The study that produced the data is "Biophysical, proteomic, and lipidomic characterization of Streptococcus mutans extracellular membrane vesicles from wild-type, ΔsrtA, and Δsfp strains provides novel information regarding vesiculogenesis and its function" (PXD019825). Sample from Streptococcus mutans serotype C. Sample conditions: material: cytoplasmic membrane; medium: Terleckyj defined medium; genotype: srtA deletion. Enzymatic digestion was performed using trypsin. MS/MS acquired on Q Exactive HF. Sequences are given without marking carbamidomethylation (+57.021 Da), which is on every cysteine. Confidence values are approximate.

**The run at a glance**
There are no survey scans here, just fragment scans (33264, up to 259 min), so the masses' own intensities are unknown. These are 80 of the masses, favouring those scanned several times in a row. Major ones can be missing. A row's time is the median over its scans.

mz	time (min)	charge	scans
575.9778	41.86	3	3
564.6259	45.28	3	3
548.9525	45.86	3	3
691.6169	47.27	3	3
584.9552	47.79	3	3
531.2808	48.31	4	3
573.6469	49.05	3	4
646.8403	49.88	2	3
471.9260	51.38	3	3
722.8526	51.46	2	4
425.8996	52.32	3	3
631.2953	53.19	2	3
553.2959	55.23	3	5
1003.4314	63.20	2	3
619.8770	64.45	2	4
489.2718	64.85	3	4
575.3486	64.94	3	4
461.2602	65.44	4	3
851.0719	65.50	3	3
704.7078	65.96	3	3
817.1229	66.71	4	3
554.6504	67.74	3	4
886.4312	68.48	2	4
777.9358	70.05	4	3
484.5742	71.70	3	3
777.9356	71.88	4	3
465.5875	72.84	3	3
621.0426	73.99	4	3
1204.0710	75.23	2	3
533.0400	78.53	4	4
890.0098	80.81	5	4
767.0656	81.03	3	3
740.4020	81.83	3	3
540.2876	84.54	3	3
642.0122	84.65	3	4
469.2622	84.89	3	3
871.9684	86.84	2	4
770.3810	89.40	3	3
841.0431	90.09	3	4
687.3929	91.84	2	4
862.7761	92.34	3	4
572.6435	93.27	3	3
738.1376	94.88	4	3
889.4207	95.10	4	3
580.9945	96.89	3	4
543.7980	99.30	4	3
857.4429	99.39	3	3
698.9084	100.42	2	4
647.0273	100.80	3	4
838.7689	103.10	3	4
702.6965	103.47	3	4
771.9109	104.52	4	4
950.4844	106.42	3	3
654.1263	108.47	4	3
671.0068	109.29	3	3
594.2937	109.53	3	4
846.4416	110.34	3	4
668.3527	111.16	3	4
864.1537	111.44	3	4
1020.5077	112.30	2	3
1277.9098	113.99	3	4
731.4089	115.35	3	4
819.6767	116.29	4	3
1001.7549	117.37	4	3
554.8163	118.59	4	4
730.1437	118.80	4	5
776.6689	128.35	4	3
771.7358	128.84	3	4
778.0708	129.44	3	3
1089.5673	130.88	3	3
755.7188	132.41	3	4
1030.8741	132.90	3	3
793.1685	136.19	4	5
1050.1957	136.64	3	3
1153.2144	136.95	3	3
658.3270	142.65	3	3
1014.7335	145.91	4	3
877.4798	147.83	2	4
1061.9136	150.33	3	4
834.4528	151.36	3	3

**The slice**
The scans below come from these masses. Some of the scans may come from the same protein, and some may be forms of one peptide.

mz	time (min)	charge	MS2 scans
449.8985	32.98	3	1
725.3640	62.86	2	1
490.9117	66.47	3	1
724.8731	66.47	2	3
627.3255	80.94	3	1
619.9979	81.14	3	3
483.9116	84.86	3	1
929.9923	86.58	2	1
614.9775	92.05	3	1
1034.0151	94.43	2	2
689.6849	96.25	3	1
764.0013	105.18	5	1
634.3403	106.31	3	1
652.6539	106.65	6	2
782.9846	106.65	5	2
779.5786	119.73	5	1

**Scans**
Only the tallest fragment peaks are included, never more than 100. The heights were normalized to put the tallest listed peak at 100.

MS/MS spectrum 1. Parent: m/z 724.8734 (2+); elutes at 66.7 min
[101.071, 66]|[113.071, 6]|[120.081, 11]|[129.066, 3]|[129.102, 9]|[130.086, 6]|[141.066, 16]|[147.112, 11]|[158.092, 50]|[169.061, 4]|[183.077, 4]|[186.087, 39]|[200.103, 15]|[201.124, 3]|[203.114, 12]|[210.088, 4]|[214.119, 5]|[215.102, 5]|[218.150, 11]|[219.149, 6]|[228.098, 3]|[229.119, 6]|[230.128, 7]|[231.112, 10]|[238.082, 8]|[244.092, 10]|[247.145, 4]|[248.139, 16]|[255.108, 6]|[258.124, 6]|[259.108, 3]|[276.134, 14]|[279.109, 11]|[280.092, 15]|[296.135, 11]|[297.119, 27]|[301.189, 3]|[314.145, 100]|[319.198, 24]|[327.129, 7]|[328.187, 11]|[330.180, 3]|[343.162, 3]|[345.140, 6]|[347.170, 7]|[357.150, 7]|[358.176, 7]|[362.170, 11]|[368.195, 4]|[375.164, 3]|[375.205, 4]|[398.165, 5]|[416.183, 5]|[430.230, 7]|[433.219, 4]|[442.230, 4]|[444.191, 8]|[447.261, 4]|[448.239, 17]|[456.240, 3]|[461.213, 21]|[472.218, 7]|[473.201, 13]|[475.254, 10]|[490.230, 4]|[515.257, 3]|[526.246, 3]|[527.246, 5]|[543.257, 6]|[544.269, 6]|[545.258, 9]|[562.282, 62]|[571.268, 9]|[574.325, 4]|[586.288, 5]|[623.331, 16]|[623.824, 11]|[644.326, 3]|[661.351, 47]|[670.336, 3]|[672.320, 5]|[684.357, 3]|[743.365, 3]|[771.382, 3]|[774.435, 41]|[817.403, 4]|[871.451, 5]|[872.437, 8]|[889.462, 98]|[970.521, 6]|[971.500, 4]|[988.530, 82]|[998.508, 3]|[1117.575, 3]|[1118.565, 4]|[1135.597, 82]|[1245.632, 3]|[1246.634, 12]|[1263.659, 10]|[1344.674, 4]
Best hit: NAQFVDLVNETAK, probability 0.99
Protein: Elongation factor Ts (tsf, Q8DS12)
Peaks accounted for: 147.112 y1+ | 218.150 y2+ | 319.198 y3+ | 448.239 y4+ | 562.282 y5+ | 661.351 y6+ | 774.435 y7+ | 889.462 y8+ | 988.530 y9+ | 1135.597 y10+ | 1263.659 y11+ | 186.087 b2+ | 314.145 b3+ | 461.213 b4+ | 129.102 y1-H2O+ | 130.086 y1-NH3+ | 201.124 y2-NH3+ | 301.189 y3-H2O+ | 430.230 y4-H2O+ | 544.269 y5-H2O+ | 545.258 y5-NH3+ | 644.326 y6-NH3+ | 871.451 y8-H2O+ | 872.437 y8-NH3+ | 970.521 y9-H2O+ | 971.500 y9-NH3+ | 1118.565 y10-NH3+ | 1246.634 y11-NH3+ | 623.331 y11-H2O++ | 623.824 y11-NH3++ | 169.061 b2-NH3+ | 296.135 b3-H2O+ | 297.119 b3-NH3+ | 444.191 b4-NH3+ | 543.257 b5-NH3+ | 158.092 a2+ | 433.219 a4+ | 200.103 AQ internal | 214.119 VN internal | 215.102 VD internal | 219.149 FV-CO internal | 229.119 DL internal | 244.092 NE internal | 247.145 FV internal | 248.139 QF-CO internal | 276.134 QF internal | 327.129 NET-H2O internal | 328.187 VDL internal | 343.162 VNE internal | 345.140 NET internal | 347.170 AQF internal | 362.170 FVD internal | 375.205 QFV internal | 442.230 DLVN internal | 475.254 FVDL internal | 490.230 QFVD internal | 101.071 immonium Q | 120.081 immonium F

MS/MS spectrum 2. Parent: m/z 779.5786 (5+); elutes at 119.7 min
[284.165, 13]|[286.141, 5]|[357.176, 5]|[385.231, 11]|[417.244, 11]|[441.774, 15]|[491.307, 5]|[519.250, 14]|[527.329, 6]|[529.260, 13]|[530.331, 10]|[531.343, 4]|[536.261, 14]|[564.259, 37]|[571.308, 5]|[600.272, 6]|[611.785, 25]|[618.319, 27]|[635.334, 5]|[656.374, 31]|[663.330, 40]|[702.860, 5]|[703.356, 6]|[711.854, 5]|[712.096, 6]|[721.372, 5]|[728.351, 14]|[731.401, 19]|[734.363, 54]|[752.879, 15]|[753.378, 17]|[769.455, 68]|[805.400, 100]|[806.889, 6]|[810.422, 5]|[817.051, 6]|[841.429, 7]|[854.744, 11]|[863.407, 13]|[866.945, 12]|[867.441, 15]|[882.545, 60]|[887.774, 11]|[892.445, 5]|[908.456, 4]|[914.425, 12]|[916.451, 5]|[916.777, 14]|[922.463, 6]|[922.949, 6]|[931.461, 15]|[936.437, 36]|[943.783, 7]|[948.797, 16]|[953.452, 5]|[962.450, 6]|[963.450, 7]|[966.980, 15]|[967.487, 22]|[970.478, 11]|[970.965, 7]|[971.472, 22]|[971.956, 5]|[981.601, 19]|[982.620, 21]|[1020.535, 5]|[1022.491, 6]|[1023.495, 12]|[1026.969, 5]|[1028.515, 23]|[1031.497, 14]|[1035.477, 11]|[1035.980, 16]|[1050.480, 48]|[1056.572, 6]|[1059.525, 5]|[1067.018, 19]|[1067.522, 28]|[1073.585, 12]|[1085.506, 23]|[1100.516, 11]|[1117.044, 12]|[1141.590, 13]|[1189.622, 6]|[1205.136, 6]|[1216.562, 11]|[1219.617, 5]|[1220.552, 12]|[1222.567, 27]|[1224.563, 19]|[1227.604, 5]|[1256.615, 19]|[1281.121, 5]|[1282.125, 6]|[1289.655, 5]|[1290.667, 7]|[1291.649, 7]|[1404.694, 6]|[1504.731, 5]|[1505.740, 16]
Best hit: [Gln->pyro-Glu]-QLAMHVAAMNPSVLSYKELSEEFIHDELAQMNHK, probability 0.99
Protein: Elongation factor Ts (tsf, Q8DS12)
Peaks accounted for: 529.260 y4+ | 728.351 y6+ | 841.429 y7+ | 970.478 y8+ | 1085.506 y9+ | 1222.567 y10+ | 611.785 y10++ | 914.425 y15++ | 970.965 y16++ | 1035.477 y17++ | 1224.563 y20++ | 1281.121 y21++ | 916.451 y23+++ | 948.797 y24+++ | 564.259 b5+ | 663.330 b6+ | 734.363 b7+ | 805.400 b8+ | 936.437 b9+ | 1050.480 b10+ | 953.452 y8-NH3+ | 962.450 y16-NH3++ | 1026.969 y17-NH3++ | 1216.562 b12-H2O+ | 536.261 a5+ | 635.334 a6+ | 1022.491 a10+ | 916.777 y23+++ iso1 | 1035.980 y17++ iso1
Probably co-isolated: RLGLSEIIVAEAENLTNTDSDVNKIIER, charge 4, m/z 778.92; its peaks: 417.244 y3+ | 527.329 b5+ | 530.331 y4+ | 656.374 b6+ | 769.455 b7+ | 882.545 b8+

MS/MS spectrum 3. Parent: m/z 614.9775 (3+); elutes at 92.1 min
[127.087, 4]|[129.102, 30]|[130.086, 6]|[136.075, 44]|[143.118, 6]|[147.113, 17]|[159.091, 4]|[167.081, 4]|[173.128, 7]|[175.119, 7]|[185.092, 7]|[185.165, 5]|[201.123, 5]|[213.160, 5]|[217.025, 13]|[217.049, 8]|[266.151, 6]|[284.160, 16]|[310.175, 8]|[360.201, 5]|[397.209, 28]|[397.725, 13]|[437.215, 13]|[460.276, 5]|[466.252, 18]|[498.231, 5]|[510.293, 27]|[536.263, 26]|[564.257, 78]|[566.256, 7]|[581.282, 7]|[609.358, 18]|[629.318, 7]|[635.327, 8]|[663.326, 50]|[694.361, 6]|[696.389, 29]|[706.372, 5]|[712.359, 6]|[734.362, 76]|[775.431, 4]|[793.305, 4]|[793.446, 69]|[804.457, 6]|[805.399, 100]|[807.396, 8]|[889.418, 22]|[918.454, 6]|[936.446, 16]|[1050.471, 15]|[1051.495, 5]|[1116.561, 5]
Compared with scan 2, the neutral mass is about 2050.95 Da lighter. Recurring here: that scan's b5+, b6+, b7+, b8+ and b9+.
Best hit: [Gln->pyro-Glu]-QLAMHVAAMNPSVLSYK, probability 0.99
Protein: Elongation factor Ts (tsf, Q8DS12)
Peaks accounted for: 147.113 y1+ | 310.175 y2+ | 397.209 y3+ | 510.293 y4+ | 609.358 y5+ | 696.389 y6+ | 793.446 y7+ | 564.257 b5+ | 663.326 b6+ | 734.362 b7+ | 805.399 b8+ | 936.446 b9+ | 129.102 y1-H2O+ | 130.086 y1-NH3+ | 775.431 y7-H2O+ | 536.263 a5+ | 635.327 a6+ | 706.372 a7+ | 167.081 PS-H2O internal | 173.128 LS-CO internal | 185.092 PS internal | 185.165 VL-CO internal | 201.123 LS internal | 213.160 VL internal | 266.151 PSV-H2O internal | 284.160 PSV internal | 136.075 immonium Y

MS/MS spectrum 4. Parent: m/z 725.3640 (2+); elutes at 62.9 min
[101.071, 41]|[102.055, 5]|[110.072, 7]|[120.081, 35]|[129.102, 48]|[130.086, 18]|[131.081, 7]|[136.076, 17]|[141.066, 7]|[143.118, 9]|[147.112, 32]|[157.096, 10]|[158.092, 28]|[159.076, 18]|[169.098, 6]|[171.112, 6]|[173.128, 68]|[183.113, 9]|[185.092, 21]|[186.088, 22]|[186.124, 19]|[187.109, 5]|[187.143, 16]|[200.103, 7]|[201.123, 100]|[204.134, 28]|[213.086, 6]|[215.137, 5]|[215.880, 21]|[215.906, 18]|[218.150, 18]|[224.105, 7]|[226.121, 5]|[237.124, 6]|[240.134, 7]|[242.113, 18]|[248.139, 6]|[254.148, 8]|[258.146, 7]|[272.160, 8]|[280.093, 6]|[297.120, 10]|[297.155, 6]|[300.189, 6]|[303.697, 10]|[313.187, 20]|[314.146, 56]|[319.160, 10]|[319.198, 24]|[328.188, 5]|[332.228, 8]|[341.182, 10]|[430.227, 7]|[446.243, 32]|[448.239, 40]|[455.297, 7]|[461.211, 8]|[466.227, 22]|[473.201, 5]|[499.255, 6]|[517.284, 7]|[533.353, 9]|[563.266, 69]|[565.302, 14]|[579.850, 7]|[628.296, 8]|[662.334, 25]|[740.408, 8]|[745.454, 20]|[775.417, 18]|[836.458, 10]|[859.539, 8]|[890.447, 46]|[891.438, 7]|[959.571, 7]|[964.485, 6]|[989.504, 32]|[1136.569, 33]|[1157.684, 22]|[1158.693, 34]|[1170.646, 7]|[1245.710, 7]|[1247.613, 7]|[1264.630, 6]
Against scan 1, the neutral mass is about 0.98 Da heavier. The peaks in common include that scan's b2+, b3+, b4+, y1+, y2+, y3+ and y4+. Moved by the same mass: that scan's y5+ to 563.266, y6+ to 662.334, y7+ to 775.417, y8+ to 890.447, y9+ to 989.504.
Best hit: NAQFVDLVN[Deamidated]ETAK, probability 0.99
Protein: Elongation factor Ts (tsf, Q8DS12)
Peaks accounted for: 147.112 y1+ | 218.150 y2+ | 319.198 y3+ | 448.239 y4+ | 563.266 y5+ | 662.334 y6+ | 775.417 y7+ | 890.447 y8+ | 989.504 y9+ | 1136.569 y10+ | 1264.630 y11+ | 186.088 b2+ | 314.146 b3+ | 461.211 b4+ | 129.102 y1-H2O+ | 130.086 y1-NH3+ | 201.123 y2-NH3+ | 430.227 y4-H2O+ | 1247.613 y11-NH3+ | 297.120 b3-NH3+ | 158.092 a2+ | 200.103 AQ internal | 328.188 VDL internal | 101.071 immonium Q | 102.055 immonium E | 120.081 immonium F

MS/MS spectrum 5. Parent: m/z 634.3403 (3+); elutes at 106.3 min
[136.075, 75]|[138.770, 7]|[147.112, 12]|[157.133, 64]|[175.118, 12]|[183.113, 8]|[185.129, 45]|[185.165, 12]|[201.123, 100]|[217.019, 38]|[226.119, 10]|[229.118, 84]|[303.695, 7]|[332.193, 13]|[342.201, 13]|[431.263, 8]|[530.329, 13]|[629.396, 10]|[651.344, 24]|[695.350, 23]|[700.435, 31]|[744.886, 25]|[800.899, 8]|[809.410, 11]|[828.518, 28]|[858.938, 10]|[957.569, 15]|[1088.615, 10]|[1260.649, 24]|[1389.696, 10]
Best hit: ALVEVEGDMEKAVELLR, probability 0.99
Protein: a variant or close relative of Elongation factor Ts (tsf, Q8DS12)
Peaks accounted for: 175.118 y1+ | 530.329 y4+ | 629.396 y5+ | 700.435 y6+ | 828.518 y7+ | 957.569 y8+ | 1088.615 y9+ | 1260.649 y11+ | 1389.696 y12+ | 695.350 y12++ | 744.886 y13++ | 809.410 y14++ | 858.938 y15++ | 185.129 b2+ | 342.201 y6-NH3++ | 800.899 y14-NH3++ | 157.133 a2+ | 201.123 VE-CO internal | 229.118 VE internal

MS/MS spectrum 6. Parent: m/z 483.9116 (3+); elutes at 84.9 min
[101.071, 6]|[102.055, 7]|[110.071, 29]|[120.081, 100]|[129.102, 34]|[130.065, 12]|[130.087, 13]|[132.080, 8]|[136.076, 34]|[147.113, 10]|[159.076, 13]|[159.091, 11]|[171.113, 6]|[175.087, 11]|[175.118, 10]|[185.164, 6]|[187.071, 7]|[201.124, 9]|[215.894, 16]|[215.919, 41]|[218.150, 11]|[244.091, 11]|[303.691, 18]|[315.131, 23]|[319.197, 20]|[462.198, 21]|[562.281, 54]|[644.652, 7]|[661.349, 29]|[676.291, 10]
Same neutral mass as scan 4, in a different charge state, but 22 min later. A modification may sit on another residue here, which would move the fragments between the two sites. Shared peaks include that scan's y1+, y2+ and y3+.
Best hit: N[Deamidated]AQFVDLVNETAK, probability 0.95
Protein: Elongation factor Ts (tsf, Q8DS12)
Peaks accounted for: 147.113 y1+ | 218.150 y2+ | 319.197 y3+ | 562.281 y5+ | 661.349 y6+ | 187.071 b2+ | 315.131 b3+ | 462.198 b4+ | 676.291 b6+ | 129.102 y1-H2O+ | 130.087 y1-NH3+ | 201.124 y2-NH3+ | 159.076 a2+ | 244.091 NE internal | 101.071 immonium Q | 102.055 immonium E | 120.081 immonium F

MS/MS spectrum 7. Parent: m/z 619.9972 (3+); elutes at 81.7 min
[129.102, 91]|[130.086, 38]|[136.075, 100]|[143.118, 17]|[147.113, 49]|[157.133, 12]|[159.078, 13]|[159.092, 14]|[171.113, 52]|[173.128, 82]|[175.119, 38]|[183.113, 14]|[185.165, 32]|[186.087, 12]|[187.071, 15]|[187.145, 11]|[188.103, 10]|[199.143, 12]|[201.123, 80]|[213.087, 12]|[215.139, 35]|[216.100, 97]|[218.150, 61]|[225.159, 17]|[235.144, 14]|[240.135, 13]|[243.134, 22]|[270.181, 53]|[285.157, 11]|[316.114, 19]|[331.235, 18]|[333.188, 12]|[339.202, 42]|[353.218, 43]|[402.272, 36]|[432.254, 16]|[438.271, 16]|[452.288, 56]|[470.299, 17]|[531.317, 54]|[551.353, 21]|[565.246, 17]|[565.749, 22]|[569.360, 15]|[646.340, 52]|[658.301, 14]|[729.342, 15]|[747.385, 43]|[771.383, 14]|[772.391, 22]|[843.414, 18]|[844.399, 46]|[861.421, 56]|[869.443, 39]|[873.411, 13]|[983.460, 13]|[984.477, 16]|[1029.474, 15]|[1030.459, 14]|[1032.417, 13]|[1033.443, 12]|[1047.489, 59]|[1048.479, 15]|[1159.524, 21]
Best hit: IGVVTVLEGENTDEALAK, probability 0.99
Protein: a variant or close relative of Elongation factor Ts (tsf, Q8DS12)
Peaks accounted for: 147.113 y1+ | 218.150 y2+ | 331.235 y3+ | 402.272 y4+ | 531.317 y5+ | 646.340 y6+ | 747.385 y7+ | 861.421 y8+ | 1047.489 y10+ | 171.113 b2+ | 270.181 b3+ | 470.299 b5+ | 569.360 b6+ | 129.102 y1-H2O+ | 130.086 y1-NH3+ | 201.123 y2-NH3+ | 843.414 y8-H2O+ | 844.399 y8-NH3+ | 1029.474 y10-H2O+ | 1030.459 y10-NH3+ | 1159.524 y11-NH3+ | 452.288 b5-H2O+ | 551.353 b6-H2O+ | 143.118 a2+ | 159.078 EG-CO internal | 187.071 EG internal | 188.103 NT-CO internal | 199.143 VV internal | 215.139 LE-CO internal | 216.100 NT internal | 243.134 LE internal | 316.114 EGE internal

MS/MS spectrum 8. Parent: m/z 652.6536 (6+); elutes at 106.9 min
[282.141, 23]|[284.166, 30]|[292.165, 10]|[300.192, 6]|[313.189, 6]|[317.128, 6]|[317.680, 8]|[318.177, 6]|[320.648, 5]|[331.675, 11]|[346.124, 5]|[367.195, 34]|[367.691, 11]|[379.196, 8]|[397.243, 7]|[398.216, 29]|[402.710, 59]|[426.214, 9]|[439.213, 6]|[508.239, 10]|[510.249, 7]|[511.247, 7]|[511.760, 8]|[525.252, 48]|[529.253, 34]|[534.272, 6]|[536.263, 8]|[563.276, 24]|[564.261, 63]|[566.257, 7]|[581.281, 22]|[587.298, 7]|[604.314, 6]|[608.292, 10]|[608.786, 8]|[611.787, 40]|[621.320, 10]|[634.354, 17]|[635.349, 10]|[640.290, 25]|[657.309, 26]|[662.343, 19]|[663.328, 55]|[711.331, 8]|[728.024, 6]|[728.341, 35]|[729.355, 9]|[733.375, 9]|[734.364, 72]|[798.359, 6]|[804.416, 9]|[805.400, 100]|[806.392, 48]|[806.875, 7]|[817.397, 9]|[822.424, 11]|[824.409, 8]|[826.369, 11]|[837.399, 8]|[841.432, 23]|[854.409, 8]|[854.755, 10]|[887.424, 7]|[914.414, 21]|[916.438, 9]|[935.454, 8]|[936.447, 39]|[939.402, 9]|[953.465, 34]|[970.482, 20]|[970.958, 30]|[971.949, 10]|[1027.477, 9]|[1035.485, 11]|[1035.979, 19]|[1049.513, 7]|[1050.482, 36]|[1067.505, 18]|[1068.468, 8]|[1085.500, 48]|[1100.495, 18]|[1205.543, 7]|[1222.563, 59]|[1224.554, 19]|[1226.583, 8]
Compared with scan 2, the neutral mass is about 17.02 Da heavier. Recurring here: scan 2's y8+, y9+, y10+, y10++, y15++, y16++, y17++ and y23+++. Shifted by that mass: scan 2's b5+ to 581.281, b8+ to 822.424, b9+ to 953.465, b10+ to 1067.505.
Best hit: QLAMHVAAMNPSVLSYKELSEEFIHDELAQMNHK, probability 0.99
Protein: Elongation factor Ts (tsf, Q8DS12)
Peaks accounted for: 398.216 y3+ | 529.253 y4+ | 657.309 y5+ | 728.341 y6+ | 841.432 y7+ | 970.482 y8+ | 1085.500 y9+ | 1222.563 y10+ | 611.787 y10++ | 806.392 y13++ | 914.414 y15++ | 970.958 y16++ | 1035.485 y17++ | 854.409 y21+++ | 887.424 y22+++ | 916.438 y23+++ | 313.189 b3+ | 581.281 b5+ | 822.424 b8+ | 953.465 b9+ | 1067.505 b10+ | 640.290 y5-NH3+ | 320.648 y5-NH3++ | 711.331 y6-NH3+ | 824.409 y7-NH3+ | 1068.468 y9-NH3+ | 1205.543 y10-NH3+ | 426.214 b4-H2O+ | 563.276 b5-H2O+ | 564.261 b5-NH3+ | 282.141 b5-H2O++ | 662.343 b6-H2O+ | 663.328 b6-NH3+ | 331.675 b6-H2O++ | 733.375 b7-H2O+ | 734.364 b7-NH3+ | 367.195 b7-H2O++ | 367.691 b7-NH3++ | 804.416 b8-H2O+ | 805.400 b8-NH3+ | 402.710 b8-H2O++ | 935.454 b9-H2O+ | 936.447 b9-NH3+ | 1049.513 b10-H2O+ | 1050.482 b10-NH3+ | 525.252 b10-H2O++ | 292.165 YK internal | 300.192 SVL internal | 317.128 AMN internal | 346.124 SEE internal | 379.196 SYK internal | 397.243 PSVL internal | 439.213 AMHV internal | 508.239 SYKE internal | 1035.979 y17++ iso1

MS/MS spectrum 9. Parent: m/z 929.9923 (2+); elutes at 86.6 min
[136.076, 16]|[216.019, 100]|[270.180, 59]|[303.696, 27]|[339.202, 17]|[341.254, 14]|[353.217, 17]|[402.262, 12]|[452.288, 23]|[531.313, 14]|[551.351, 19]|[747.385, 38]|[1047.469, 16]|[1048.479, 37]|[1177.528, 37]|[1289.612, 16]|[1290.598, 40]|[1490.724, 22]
Against scan 7, the neutral mass is about 1.00 Da heavier. The peaks in common include scan 7's b3+, y5+ and y7+. Shifted by that mass: that scan's y10+ to 1048.479.
Best hit: IGVVTVLEGEN[Deamidated]TDEALAK, probability 0.90
Protein: a variant or close relative of Elongation factor Ts (tsf, Q8DS12)
Peaks accounted for: 531.313 y5+ | 747.385 y7+ | 1048.479 y10+ | 1177.528 y11+ | 1290.598 y12+ | 1490.724 y14+ | 270.180 b3+ | 452.288 b5-H2O+ | 551.351 b6-H2O+

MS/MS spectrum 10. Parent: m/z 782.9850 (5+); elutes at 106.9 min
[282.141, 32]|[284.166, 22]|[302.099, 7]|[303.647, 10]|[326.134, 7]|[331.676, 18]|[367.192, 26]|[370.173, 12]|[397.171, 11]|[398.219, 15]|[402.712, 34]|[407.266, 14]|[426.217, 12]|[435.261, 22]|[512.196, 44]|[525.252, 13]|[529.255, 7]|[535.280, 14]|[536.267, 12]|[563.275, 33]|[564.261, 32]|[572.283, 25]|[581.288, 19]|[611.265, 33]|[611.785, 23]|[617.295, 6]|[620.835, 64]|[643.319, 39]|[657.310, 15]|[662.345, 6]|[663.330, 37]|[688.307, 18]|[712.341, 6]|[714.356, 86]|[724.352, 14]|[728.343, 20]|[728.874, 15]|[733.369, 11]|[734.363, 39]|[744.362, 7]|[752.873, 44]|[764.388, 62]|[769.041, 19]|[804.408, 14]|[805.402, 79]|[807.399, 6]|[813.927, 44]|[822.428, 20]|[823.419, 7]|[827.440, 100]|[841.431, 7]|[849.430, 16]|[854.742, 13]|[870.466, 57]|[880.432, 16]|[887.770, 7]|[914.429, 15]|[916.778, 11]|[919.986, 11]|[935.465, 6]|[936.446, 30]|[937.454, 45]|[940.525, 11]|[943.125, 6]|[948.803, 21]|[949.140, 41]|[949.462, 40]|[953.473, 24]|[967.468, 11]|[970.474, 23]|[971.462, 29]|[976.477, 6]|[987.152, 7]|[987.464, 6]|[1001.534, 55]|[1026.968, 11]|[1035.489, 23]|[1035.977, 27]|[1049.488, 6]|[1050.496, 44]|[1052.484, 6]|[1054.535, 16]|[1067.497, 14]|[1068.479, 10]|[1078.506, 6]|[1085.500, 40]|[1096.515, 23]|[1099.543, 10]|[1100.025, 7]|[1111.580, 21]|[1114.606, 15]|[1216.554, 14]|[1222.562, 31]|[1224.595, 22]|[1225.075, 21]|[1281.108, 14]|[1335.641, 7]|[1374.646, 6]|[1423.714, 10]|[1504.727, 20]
The same neutral mass as scan 8, at another charge and at about the same time. Shared peaks include scan 8's y6+, y7+, y8+, y9+, y10+, y10++, y15++ and y17++.
Best hit: QLAMHVAAMNPSVLSYKELSEEFIHDELAQMNHK, probability 0.99
Protein: Elongation factor Ts (tsf, Q8DS12)
Peaks accounted for: 284.166 y2+ | 398.219 y3+ | 529.255 y4+ | 657.310 y5+ | 728.343 y6+ | 841.431 y7+ | 970.474 y8+ | 1085.500 y9+ | 1222.562 y10+ | 611.785 y10++ | 1335.641 y11+ | 914.429 y15++ | 1035.489 y17++ | 1099.543 y18++ | 733.369 y18+++ | 1224.595 y20++ | 1281.108 y21++ | 948.803 y24+++ | 581.288 b5+ | 822.428 b8+ | 953.473 b9+ | 1067.497 b10+ | 1068.479 y9-NH3+ | 1026.968 y17-NH3++ | 426.217 b4-H2O+ | 563.275 b5-H2O+ | 564.261 b5-NH3+ | 282.141 b5-H2O++ | 662.345 b6-H2O+ | 663.330 b6-NH3+ | 331.676 b6-H2O++ | 734.363 b7-NH3+ | 367.192 b7-H2O++ | 804.408 b8-H2O+ | 805.402 b8-NH3+ | 402.712 b8-H2O++ | 935.465 b9-H2O+ | 936.446 b9-NH3+ | 1049.488 b10-H2O+ | 1050.496 b10-NH3+ | 525.252 b10-H2O++ | 617.295 b12-H2O++ | 949.140 y24+++ iso1

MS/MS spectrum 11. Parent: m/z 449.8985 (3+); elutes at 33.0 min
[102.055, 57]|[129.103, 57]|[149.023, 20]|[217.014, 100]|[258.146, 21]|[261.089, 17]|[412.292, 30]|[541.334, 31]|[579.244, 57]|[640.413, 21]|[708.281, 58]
Best hit: KALVEVEGDMEK, probability 0.90
Protein: a variant or close relative of Elongation factor Ts (tsf, Q8DS12)
Peaks accounted for: 579.244 y5+ | 708.281 y6+ | 412.292 b4+ | 541.334 b5+ | 129.103 y1-H2O+ | 258.146 y2-H2O+ | 261.089 ME internal | 102.055 immonium E

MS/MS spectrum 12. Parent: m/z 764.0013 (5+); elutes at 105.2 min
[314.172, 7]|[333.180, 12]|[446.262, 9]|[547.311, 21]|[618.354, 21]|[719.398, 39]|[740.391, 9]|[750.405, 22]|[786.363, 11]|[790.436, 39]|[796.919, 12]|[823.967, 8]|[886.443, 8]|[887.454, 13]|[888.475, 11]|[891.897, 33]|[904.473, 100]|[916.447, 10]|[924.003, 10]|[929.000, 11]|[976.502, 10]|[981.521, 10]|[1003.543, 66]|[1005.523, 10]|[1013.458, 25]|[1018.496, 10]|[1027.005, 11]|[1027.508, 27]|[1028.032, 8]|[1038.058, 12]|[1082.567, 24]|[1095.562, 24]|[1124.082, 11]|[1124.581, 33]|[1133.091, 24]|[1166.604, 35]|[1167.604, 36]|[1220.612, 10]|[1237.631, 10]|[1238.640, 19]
Best hit: VIAEGKPANNEEALALKTAAGDTLEAAYVNATATIGEK with an M+1 precursor, probability 0.90
Protein: Elongation factor Ts (tsf, Q8DS12)
Peaks accounted for: 333.180 y3+ | 446.262 y4+ | 547.311 y5+ | 618.354 y6+ | 719.398 y7+ | 790.436 y8+ | 904.473 y9+ | 1003.543 y10+ | 1166.604 y11+ | 1237.631 y12+ | 1082.567 b22++ | 1133.091 b23++ | 887.454 y9-NH3+ | 1220.612 y12-NH3+ | 1124.082 b23-H2O++ | 1124.581 b23-NH3++ | 314.172 IAE internal | 1167.604 y11+ iso1 | 1238.640 y12+ iso1

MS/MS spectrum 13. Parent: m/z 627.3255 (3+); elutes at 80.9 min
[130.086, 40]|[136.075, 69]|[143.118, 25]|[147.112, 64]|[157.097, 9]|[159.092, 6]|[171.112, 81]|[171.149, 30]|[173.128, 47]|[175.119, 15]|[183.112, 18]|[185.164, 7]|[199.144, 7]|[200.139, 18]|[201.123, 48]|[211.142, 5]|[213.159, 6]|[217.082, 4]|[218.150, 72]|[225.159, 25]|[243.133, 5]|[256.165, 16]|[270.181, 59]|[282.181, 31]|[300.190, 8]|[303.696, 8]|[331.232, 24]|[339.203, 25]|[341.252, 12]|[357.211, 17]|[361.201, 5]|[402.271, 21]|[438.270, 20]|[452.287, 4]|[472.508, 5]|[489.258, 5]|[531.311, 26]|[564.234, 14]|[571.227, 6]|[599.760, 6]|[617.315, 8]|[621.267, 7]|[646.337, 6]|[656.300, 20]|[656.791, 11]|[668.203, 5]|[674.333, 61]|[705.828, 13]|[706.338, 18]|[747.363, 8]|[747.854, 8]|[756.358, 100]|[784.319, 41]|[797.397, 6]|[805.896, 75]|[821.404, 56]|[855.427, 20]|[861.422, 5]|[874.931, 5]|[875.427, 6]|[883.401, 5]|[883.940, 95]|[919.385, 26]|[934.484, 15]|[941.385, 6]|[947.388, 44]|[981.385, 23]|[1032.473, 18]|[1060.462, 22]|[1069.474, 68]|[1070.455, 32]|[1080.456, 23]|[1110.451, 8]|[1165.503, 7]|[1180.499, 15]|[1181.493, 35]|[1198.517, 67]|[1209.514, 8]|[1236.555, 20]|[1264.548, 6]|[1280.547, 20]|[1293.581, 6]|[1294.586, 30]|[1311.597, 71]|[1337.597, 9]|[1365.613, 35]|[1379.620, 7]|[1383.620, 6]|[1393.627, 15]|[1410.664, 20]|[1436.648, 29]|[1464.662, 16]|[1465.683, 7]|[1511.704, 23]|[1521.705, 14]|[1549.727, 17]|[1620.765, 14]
Against scan 7, this peptide measures about 21.98 Da heavier. The peaks in common include that scan's b3+, y1+, y2+, y3+, y4+, y5+, y6+ and y8+. Shifted by that mass: that scan's y10+ to 1069.474.
Best hit: IGVVTVLEGENTDEALAK and a sodium ion in place of a proton (+21.982 Da), position not fixed by the fragments, probability 0.90
Protein: a variant or close relative of Elongation factor Ts (tsf, Q8DS12)
Peaks accounted for: 147.112 y1+ | 218.150 y2+ | 331.232 y3+ | 402.271 y4+ | 531.311 y5+ | 646.337 y6+ | 861.422 y8+ | 1069.474 y10+ | 1198.517 y11+ | 599.760 y11++ | 1311.597 y12+ | 656.300 y12++ | 1410.664 y13+ | 705.828 y13++ | 1511.704 y14+ | 756.358 y14++ | 805.896 y15++ | 855.427 y16++ | 883.940 y17++ | 171.112 b2+ | 270.181 b3+ | 1549.727 b15+ | 130.086 y1-NH3+ | 200.139 y2-H2O+ | 201.123 y2-NH3+ | 1180.499 y11-H2O+ | 1181.493 y11-NH3+ | 1293.581 y12-H2O+ | 1294.586 y12-NH3+ | 1393.627 y13-NH3+ | 747.363 y14-H2O++ | 747.854 y14-NH3++ | 874.931 y17-H2O++ | 875.427 y17-NH3++ | 452.287 b5-H2O+ | 143.118 a2+ | 157.097 GV internal | 171.149 VV-CO internal | 185.164 VL-CO internal | 199.144 VV internal | 213.159 VL internal | 217.082 TD internal | 243.133 LE internal | 256.165 GVV internal | 282.181 VVT-H2O internal | 300.190 VVT internal | 357.211 GVVT internal

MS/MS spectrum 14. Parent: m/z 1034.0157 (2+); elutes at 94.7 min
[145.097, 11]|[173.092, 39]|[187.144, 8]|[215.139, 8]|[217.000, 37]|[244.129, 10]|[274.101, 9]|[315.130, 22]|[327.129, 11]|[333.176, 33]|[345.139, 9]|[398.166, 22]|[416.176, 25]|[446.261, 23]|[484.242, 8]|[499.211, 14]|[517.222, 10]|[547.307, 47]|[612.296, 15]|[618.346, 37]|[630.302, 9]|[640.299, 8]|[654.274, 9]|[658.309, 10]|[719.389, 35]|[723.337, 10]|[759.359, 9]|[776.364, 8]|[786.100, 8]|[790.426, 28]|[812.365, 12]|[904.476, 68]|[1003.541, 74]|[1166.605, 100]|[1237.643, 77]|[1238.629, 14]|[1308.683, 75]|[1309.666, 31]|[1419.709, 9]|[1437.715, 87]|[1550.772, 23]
Best hit: TAAGDTLEAAYVNATATIGEK, probability 0.99
Protein: Elongation factor Ts (tsf, Q8DS12)
Peaks accounted for: 333.176 y3+ | 446.261 y4+ | 547.307 y5+ | 618.346 y6+ | 719.389 y7+ | 790.426 y8+ | 904.476 y9+ | 1003.541 y10+ | 1166.605 y11+ | 1237.643 y12+ | 1308.683 y13+ | 1437.715 y14+ | 173.092 b2+ | 244.129 b3+ | 416.176 b5+ | 517.222 b6+ | 630.302 b7+ | 759.359 b8+ | 1419.709 y14-H2O+ | 398.166 b5-H2O+ | 499.211 b6-H2O+ | 612.296 b7-H2O+ | 812.365 b9-H2O+ | 145.097 a2+ | 187.144 TL-CO internal | 215.139 TL internal | 274.101 GDT internal | 315.130 AAGD internal | 345.139 AGDT internal

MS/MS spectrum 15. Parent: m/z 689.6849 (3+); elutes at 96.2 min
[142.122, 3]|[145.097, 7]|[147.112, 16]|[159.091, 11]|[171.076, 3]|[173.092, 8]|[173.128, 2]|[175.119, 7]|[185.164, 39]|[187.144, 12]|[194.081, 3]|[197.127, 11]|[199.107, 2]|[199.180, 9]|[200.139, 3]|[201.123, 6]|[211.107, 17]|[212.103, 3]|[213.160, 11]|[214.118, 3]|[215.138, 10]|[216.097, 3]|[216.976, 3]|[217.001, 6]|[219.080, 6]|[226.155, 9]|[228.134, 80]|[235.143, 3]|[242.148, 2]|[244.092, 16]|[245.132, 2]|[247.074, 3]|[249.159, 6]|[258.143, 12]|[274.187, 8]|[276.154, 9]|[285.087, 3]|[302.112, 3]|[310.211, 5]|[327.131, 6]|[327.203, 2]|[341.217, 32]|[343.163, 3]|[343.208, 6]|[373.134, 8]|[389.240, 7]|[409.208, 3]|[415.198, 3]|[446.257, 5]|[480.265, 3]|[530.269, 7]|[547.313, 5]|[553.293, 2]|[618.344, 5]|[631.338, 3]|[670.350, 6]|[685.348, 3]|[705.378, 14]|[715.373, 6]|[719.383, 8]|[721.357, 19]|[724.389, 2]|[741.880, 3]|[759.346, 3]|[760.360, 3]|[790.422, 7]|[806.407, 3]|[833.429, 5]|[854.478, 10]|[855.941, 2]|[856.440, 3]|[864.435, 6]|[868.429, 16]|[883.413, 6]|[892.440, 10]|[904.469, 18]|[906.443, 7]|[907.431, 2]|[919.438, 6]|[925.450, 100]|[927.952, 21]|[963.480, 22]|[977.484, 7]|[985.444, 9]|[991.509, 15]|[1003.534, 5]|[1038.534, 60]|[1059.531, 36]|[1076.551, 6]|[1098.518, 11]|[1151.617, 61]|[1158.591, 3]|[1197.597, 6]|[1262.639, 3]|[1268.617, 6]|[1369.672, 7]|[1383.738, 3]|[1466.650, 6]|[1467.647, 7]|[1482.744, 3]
The same neutral mass as scan 14, in a different charge state, but 2 min later. Shared peaks include that scan's b8+, y4+, y5+, y6+, y7+, y8+, y9+ and y10+.
Best hit: TAAGDTLEAAYVNATATIGEK, probability 0.90
Protein: Elongation factor Ts (tsf, Q8DS12)
Peaks accounted for: 147.112 y1+ | 276.154 y2+ | 446.257 y4+ | 547.313 y5+ | 618.344 y6+ | 719.383 y7+ | 790.422 y8+ | 904.469 y9+ | 1003.534 y10+ | 173.092 b2+ | 759.346 b8+ | 258.143 y2-H2O+ | 883.413 b10-H2O+ | 145.097 a2+
Probably co-isolated: VQLIGFGNFEVR, charge 2, m/z 689.88; its peaks: 175.119 y1+ | 228.134 b2+ | 274.187 y2+ | 341.217 b3+ | 721.357 y6+ | 868.429 y7+ | 925.450 y8+ | 1038.534 y9+ | 1151.617 y10+

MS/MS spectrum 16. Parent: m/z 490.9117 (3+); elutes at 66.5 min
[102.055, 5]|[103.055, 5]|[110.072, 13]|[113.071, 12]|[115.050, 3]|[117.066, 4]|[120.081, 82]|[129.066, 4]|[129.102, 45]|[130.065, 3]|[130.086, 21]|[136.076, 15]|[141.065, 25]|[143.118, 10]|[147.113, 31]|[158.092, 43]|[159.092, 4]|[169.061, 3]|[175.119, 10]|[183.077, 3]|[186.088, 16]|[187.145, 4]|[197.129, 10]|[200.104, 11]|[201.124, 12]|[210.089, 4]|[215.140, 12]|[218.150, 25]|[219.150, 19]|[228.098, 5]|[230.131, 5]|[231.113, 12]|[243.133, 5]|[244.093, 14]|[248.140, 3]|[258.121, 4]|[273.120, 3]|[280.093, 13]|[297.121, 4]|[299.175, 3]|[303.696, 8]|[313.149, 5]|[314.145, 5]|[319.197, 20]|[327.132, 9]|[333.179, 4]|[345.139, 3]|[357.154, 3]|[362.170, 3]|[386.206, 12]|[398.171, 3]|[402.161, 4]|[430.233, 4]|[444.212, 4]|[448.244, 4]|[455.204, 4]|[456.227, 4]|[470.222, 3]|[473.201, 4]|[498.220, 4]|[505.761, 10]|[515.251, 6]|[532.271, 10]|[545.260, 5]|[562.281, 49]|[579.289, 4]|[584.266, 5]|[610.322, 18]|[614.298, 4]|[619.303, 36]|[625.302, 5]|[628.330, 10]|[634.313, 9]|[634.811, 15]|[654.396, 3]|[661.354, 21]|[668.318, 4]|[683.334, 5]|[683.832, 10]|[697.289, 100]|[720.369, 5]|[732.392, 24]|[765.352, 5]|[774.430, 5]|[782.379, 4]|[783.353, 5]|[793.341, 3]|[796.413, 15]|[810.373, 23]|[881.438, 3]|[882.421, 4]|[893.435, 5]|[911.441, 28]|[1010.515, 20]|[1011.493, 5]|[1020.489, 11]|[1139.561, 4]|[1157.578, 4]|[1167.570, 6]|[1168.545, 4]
Against scan 1, this peptide measures about 21.98 Da heavier. Recurring here: that scan's b3+, y1+, y2+, y3+, y4+, y5+, y6+ and y7+. Moved by the same mass: scan 1's y8+ to 911.441, y9+ to 1010.515, y10+ to 1157.578.
Best hit: NAQFVDLVNETAK with a sodium ion in place of a proton (+21.982 Da) (unlocalised), probability 0.90
Protein: Elongation factor Ts (tsf, Q8DS12)
Peaks accounted for: 147.113 y1+ | 218.150 y2+ | 319.197 y3+ | 448.244 y4+ | 562.281 y5+ | 661.354 y6+ | 774.430 y7+ | 911.441 y8+ | 456.227 y8++ | 1010.515 y9+ | 505.761 y9++ | 1157.578 y10+ | 579.289 y10++ | 186.088 b2+ | 314.145 b3+ | 697.289 b6+ | 810.373 b7+ | 129.102 y1-H2O+ | 130.086 y1-NH3+ | 201.124 y2-NH3+ | 430.233 y4-H2O+ | 545.260 y5-NH3+ | 893.435 y8-H2O+ | 1139.561 y10-H2O+ | 634.313 y11-H2O++ | 634.811 y11-NH3++ | 169.061 b2-NH3+ | 297.121 b3-NH3+ | 793.341 b7-NH3+ | 158.092 a2+ | 782.379 a7+ | 200.104 AQ internal | 244.093 NE internal | 327.132 NET-H2O internal | 345.139 NET internal | 102.055 immonium E | 120.081 immonium F

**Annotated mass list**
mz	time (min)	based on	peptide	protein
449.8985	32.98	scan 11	KALVEVEGDMEK	a variant or close relative of tsf
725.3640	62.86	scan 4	NAQFVDLVN[Deamidated]ETAK	tsf
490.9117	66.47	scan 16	NAQFVDLVNETAK, carrying a sodium ion in place of a proton (+21.982 Da) at an undetermined site	tsf
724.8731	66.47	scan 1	NAQFVDLVNETAK	tsf
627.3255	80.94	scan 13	IGVVTVLEGENTDEALAK with a sodium ion in place of a proton (+21.982 Da); the site is not settled	a variant or close relative of tsf
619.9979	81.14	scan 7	IGVVTVLEGENTDEALAK	a variant or close relative of tsf
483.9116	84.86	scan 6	N[Deamidated]AQFVDLVNETAK	tsf
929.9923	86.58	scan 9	IGVVTVLEGEN[Deamidated]TDEALAK	a variant or close relative of tsf
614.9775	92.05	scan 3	[Gln->pyro-Glu]-QLAMHVAAMNPSVLSYK	tsf
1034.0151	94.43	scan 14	TAAGDTLEAAYVNATATIGEK	tsf
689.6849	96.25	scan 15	TAAGDTLEAAYVNATATIGEK	tsf
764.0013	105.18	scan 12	VIAEGKPANNEEALALKTAAGDTLEAAYVNATATIGEK with an M+1 precursor	tsf
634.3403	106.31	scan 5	ALVEVEGDMEKAVELLR	a variant or close relative of tsf
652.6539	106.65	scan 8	QLAMHVAAMNPSVLSYKELSEEFIHDELAQMNHK	tsf
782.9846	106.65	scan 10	QLAMHVAAMNPSVLSYKELSEEFIHDELAQMNHK	tsf
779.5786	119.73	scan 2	[Gln->pyro-Glu]-QLAMHVAAMNPSVLSYKELSEEFIHDELAQMNHK	tsf

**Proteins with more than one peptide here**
- Scans 1, 2, 3, 4, 5, 6, 7, 8, 9, 10, 11, 12, 13, 14, 15 and 16: 8 peptides of Elongation factor Ts (tsf, Q8DS12) or of its close relatives.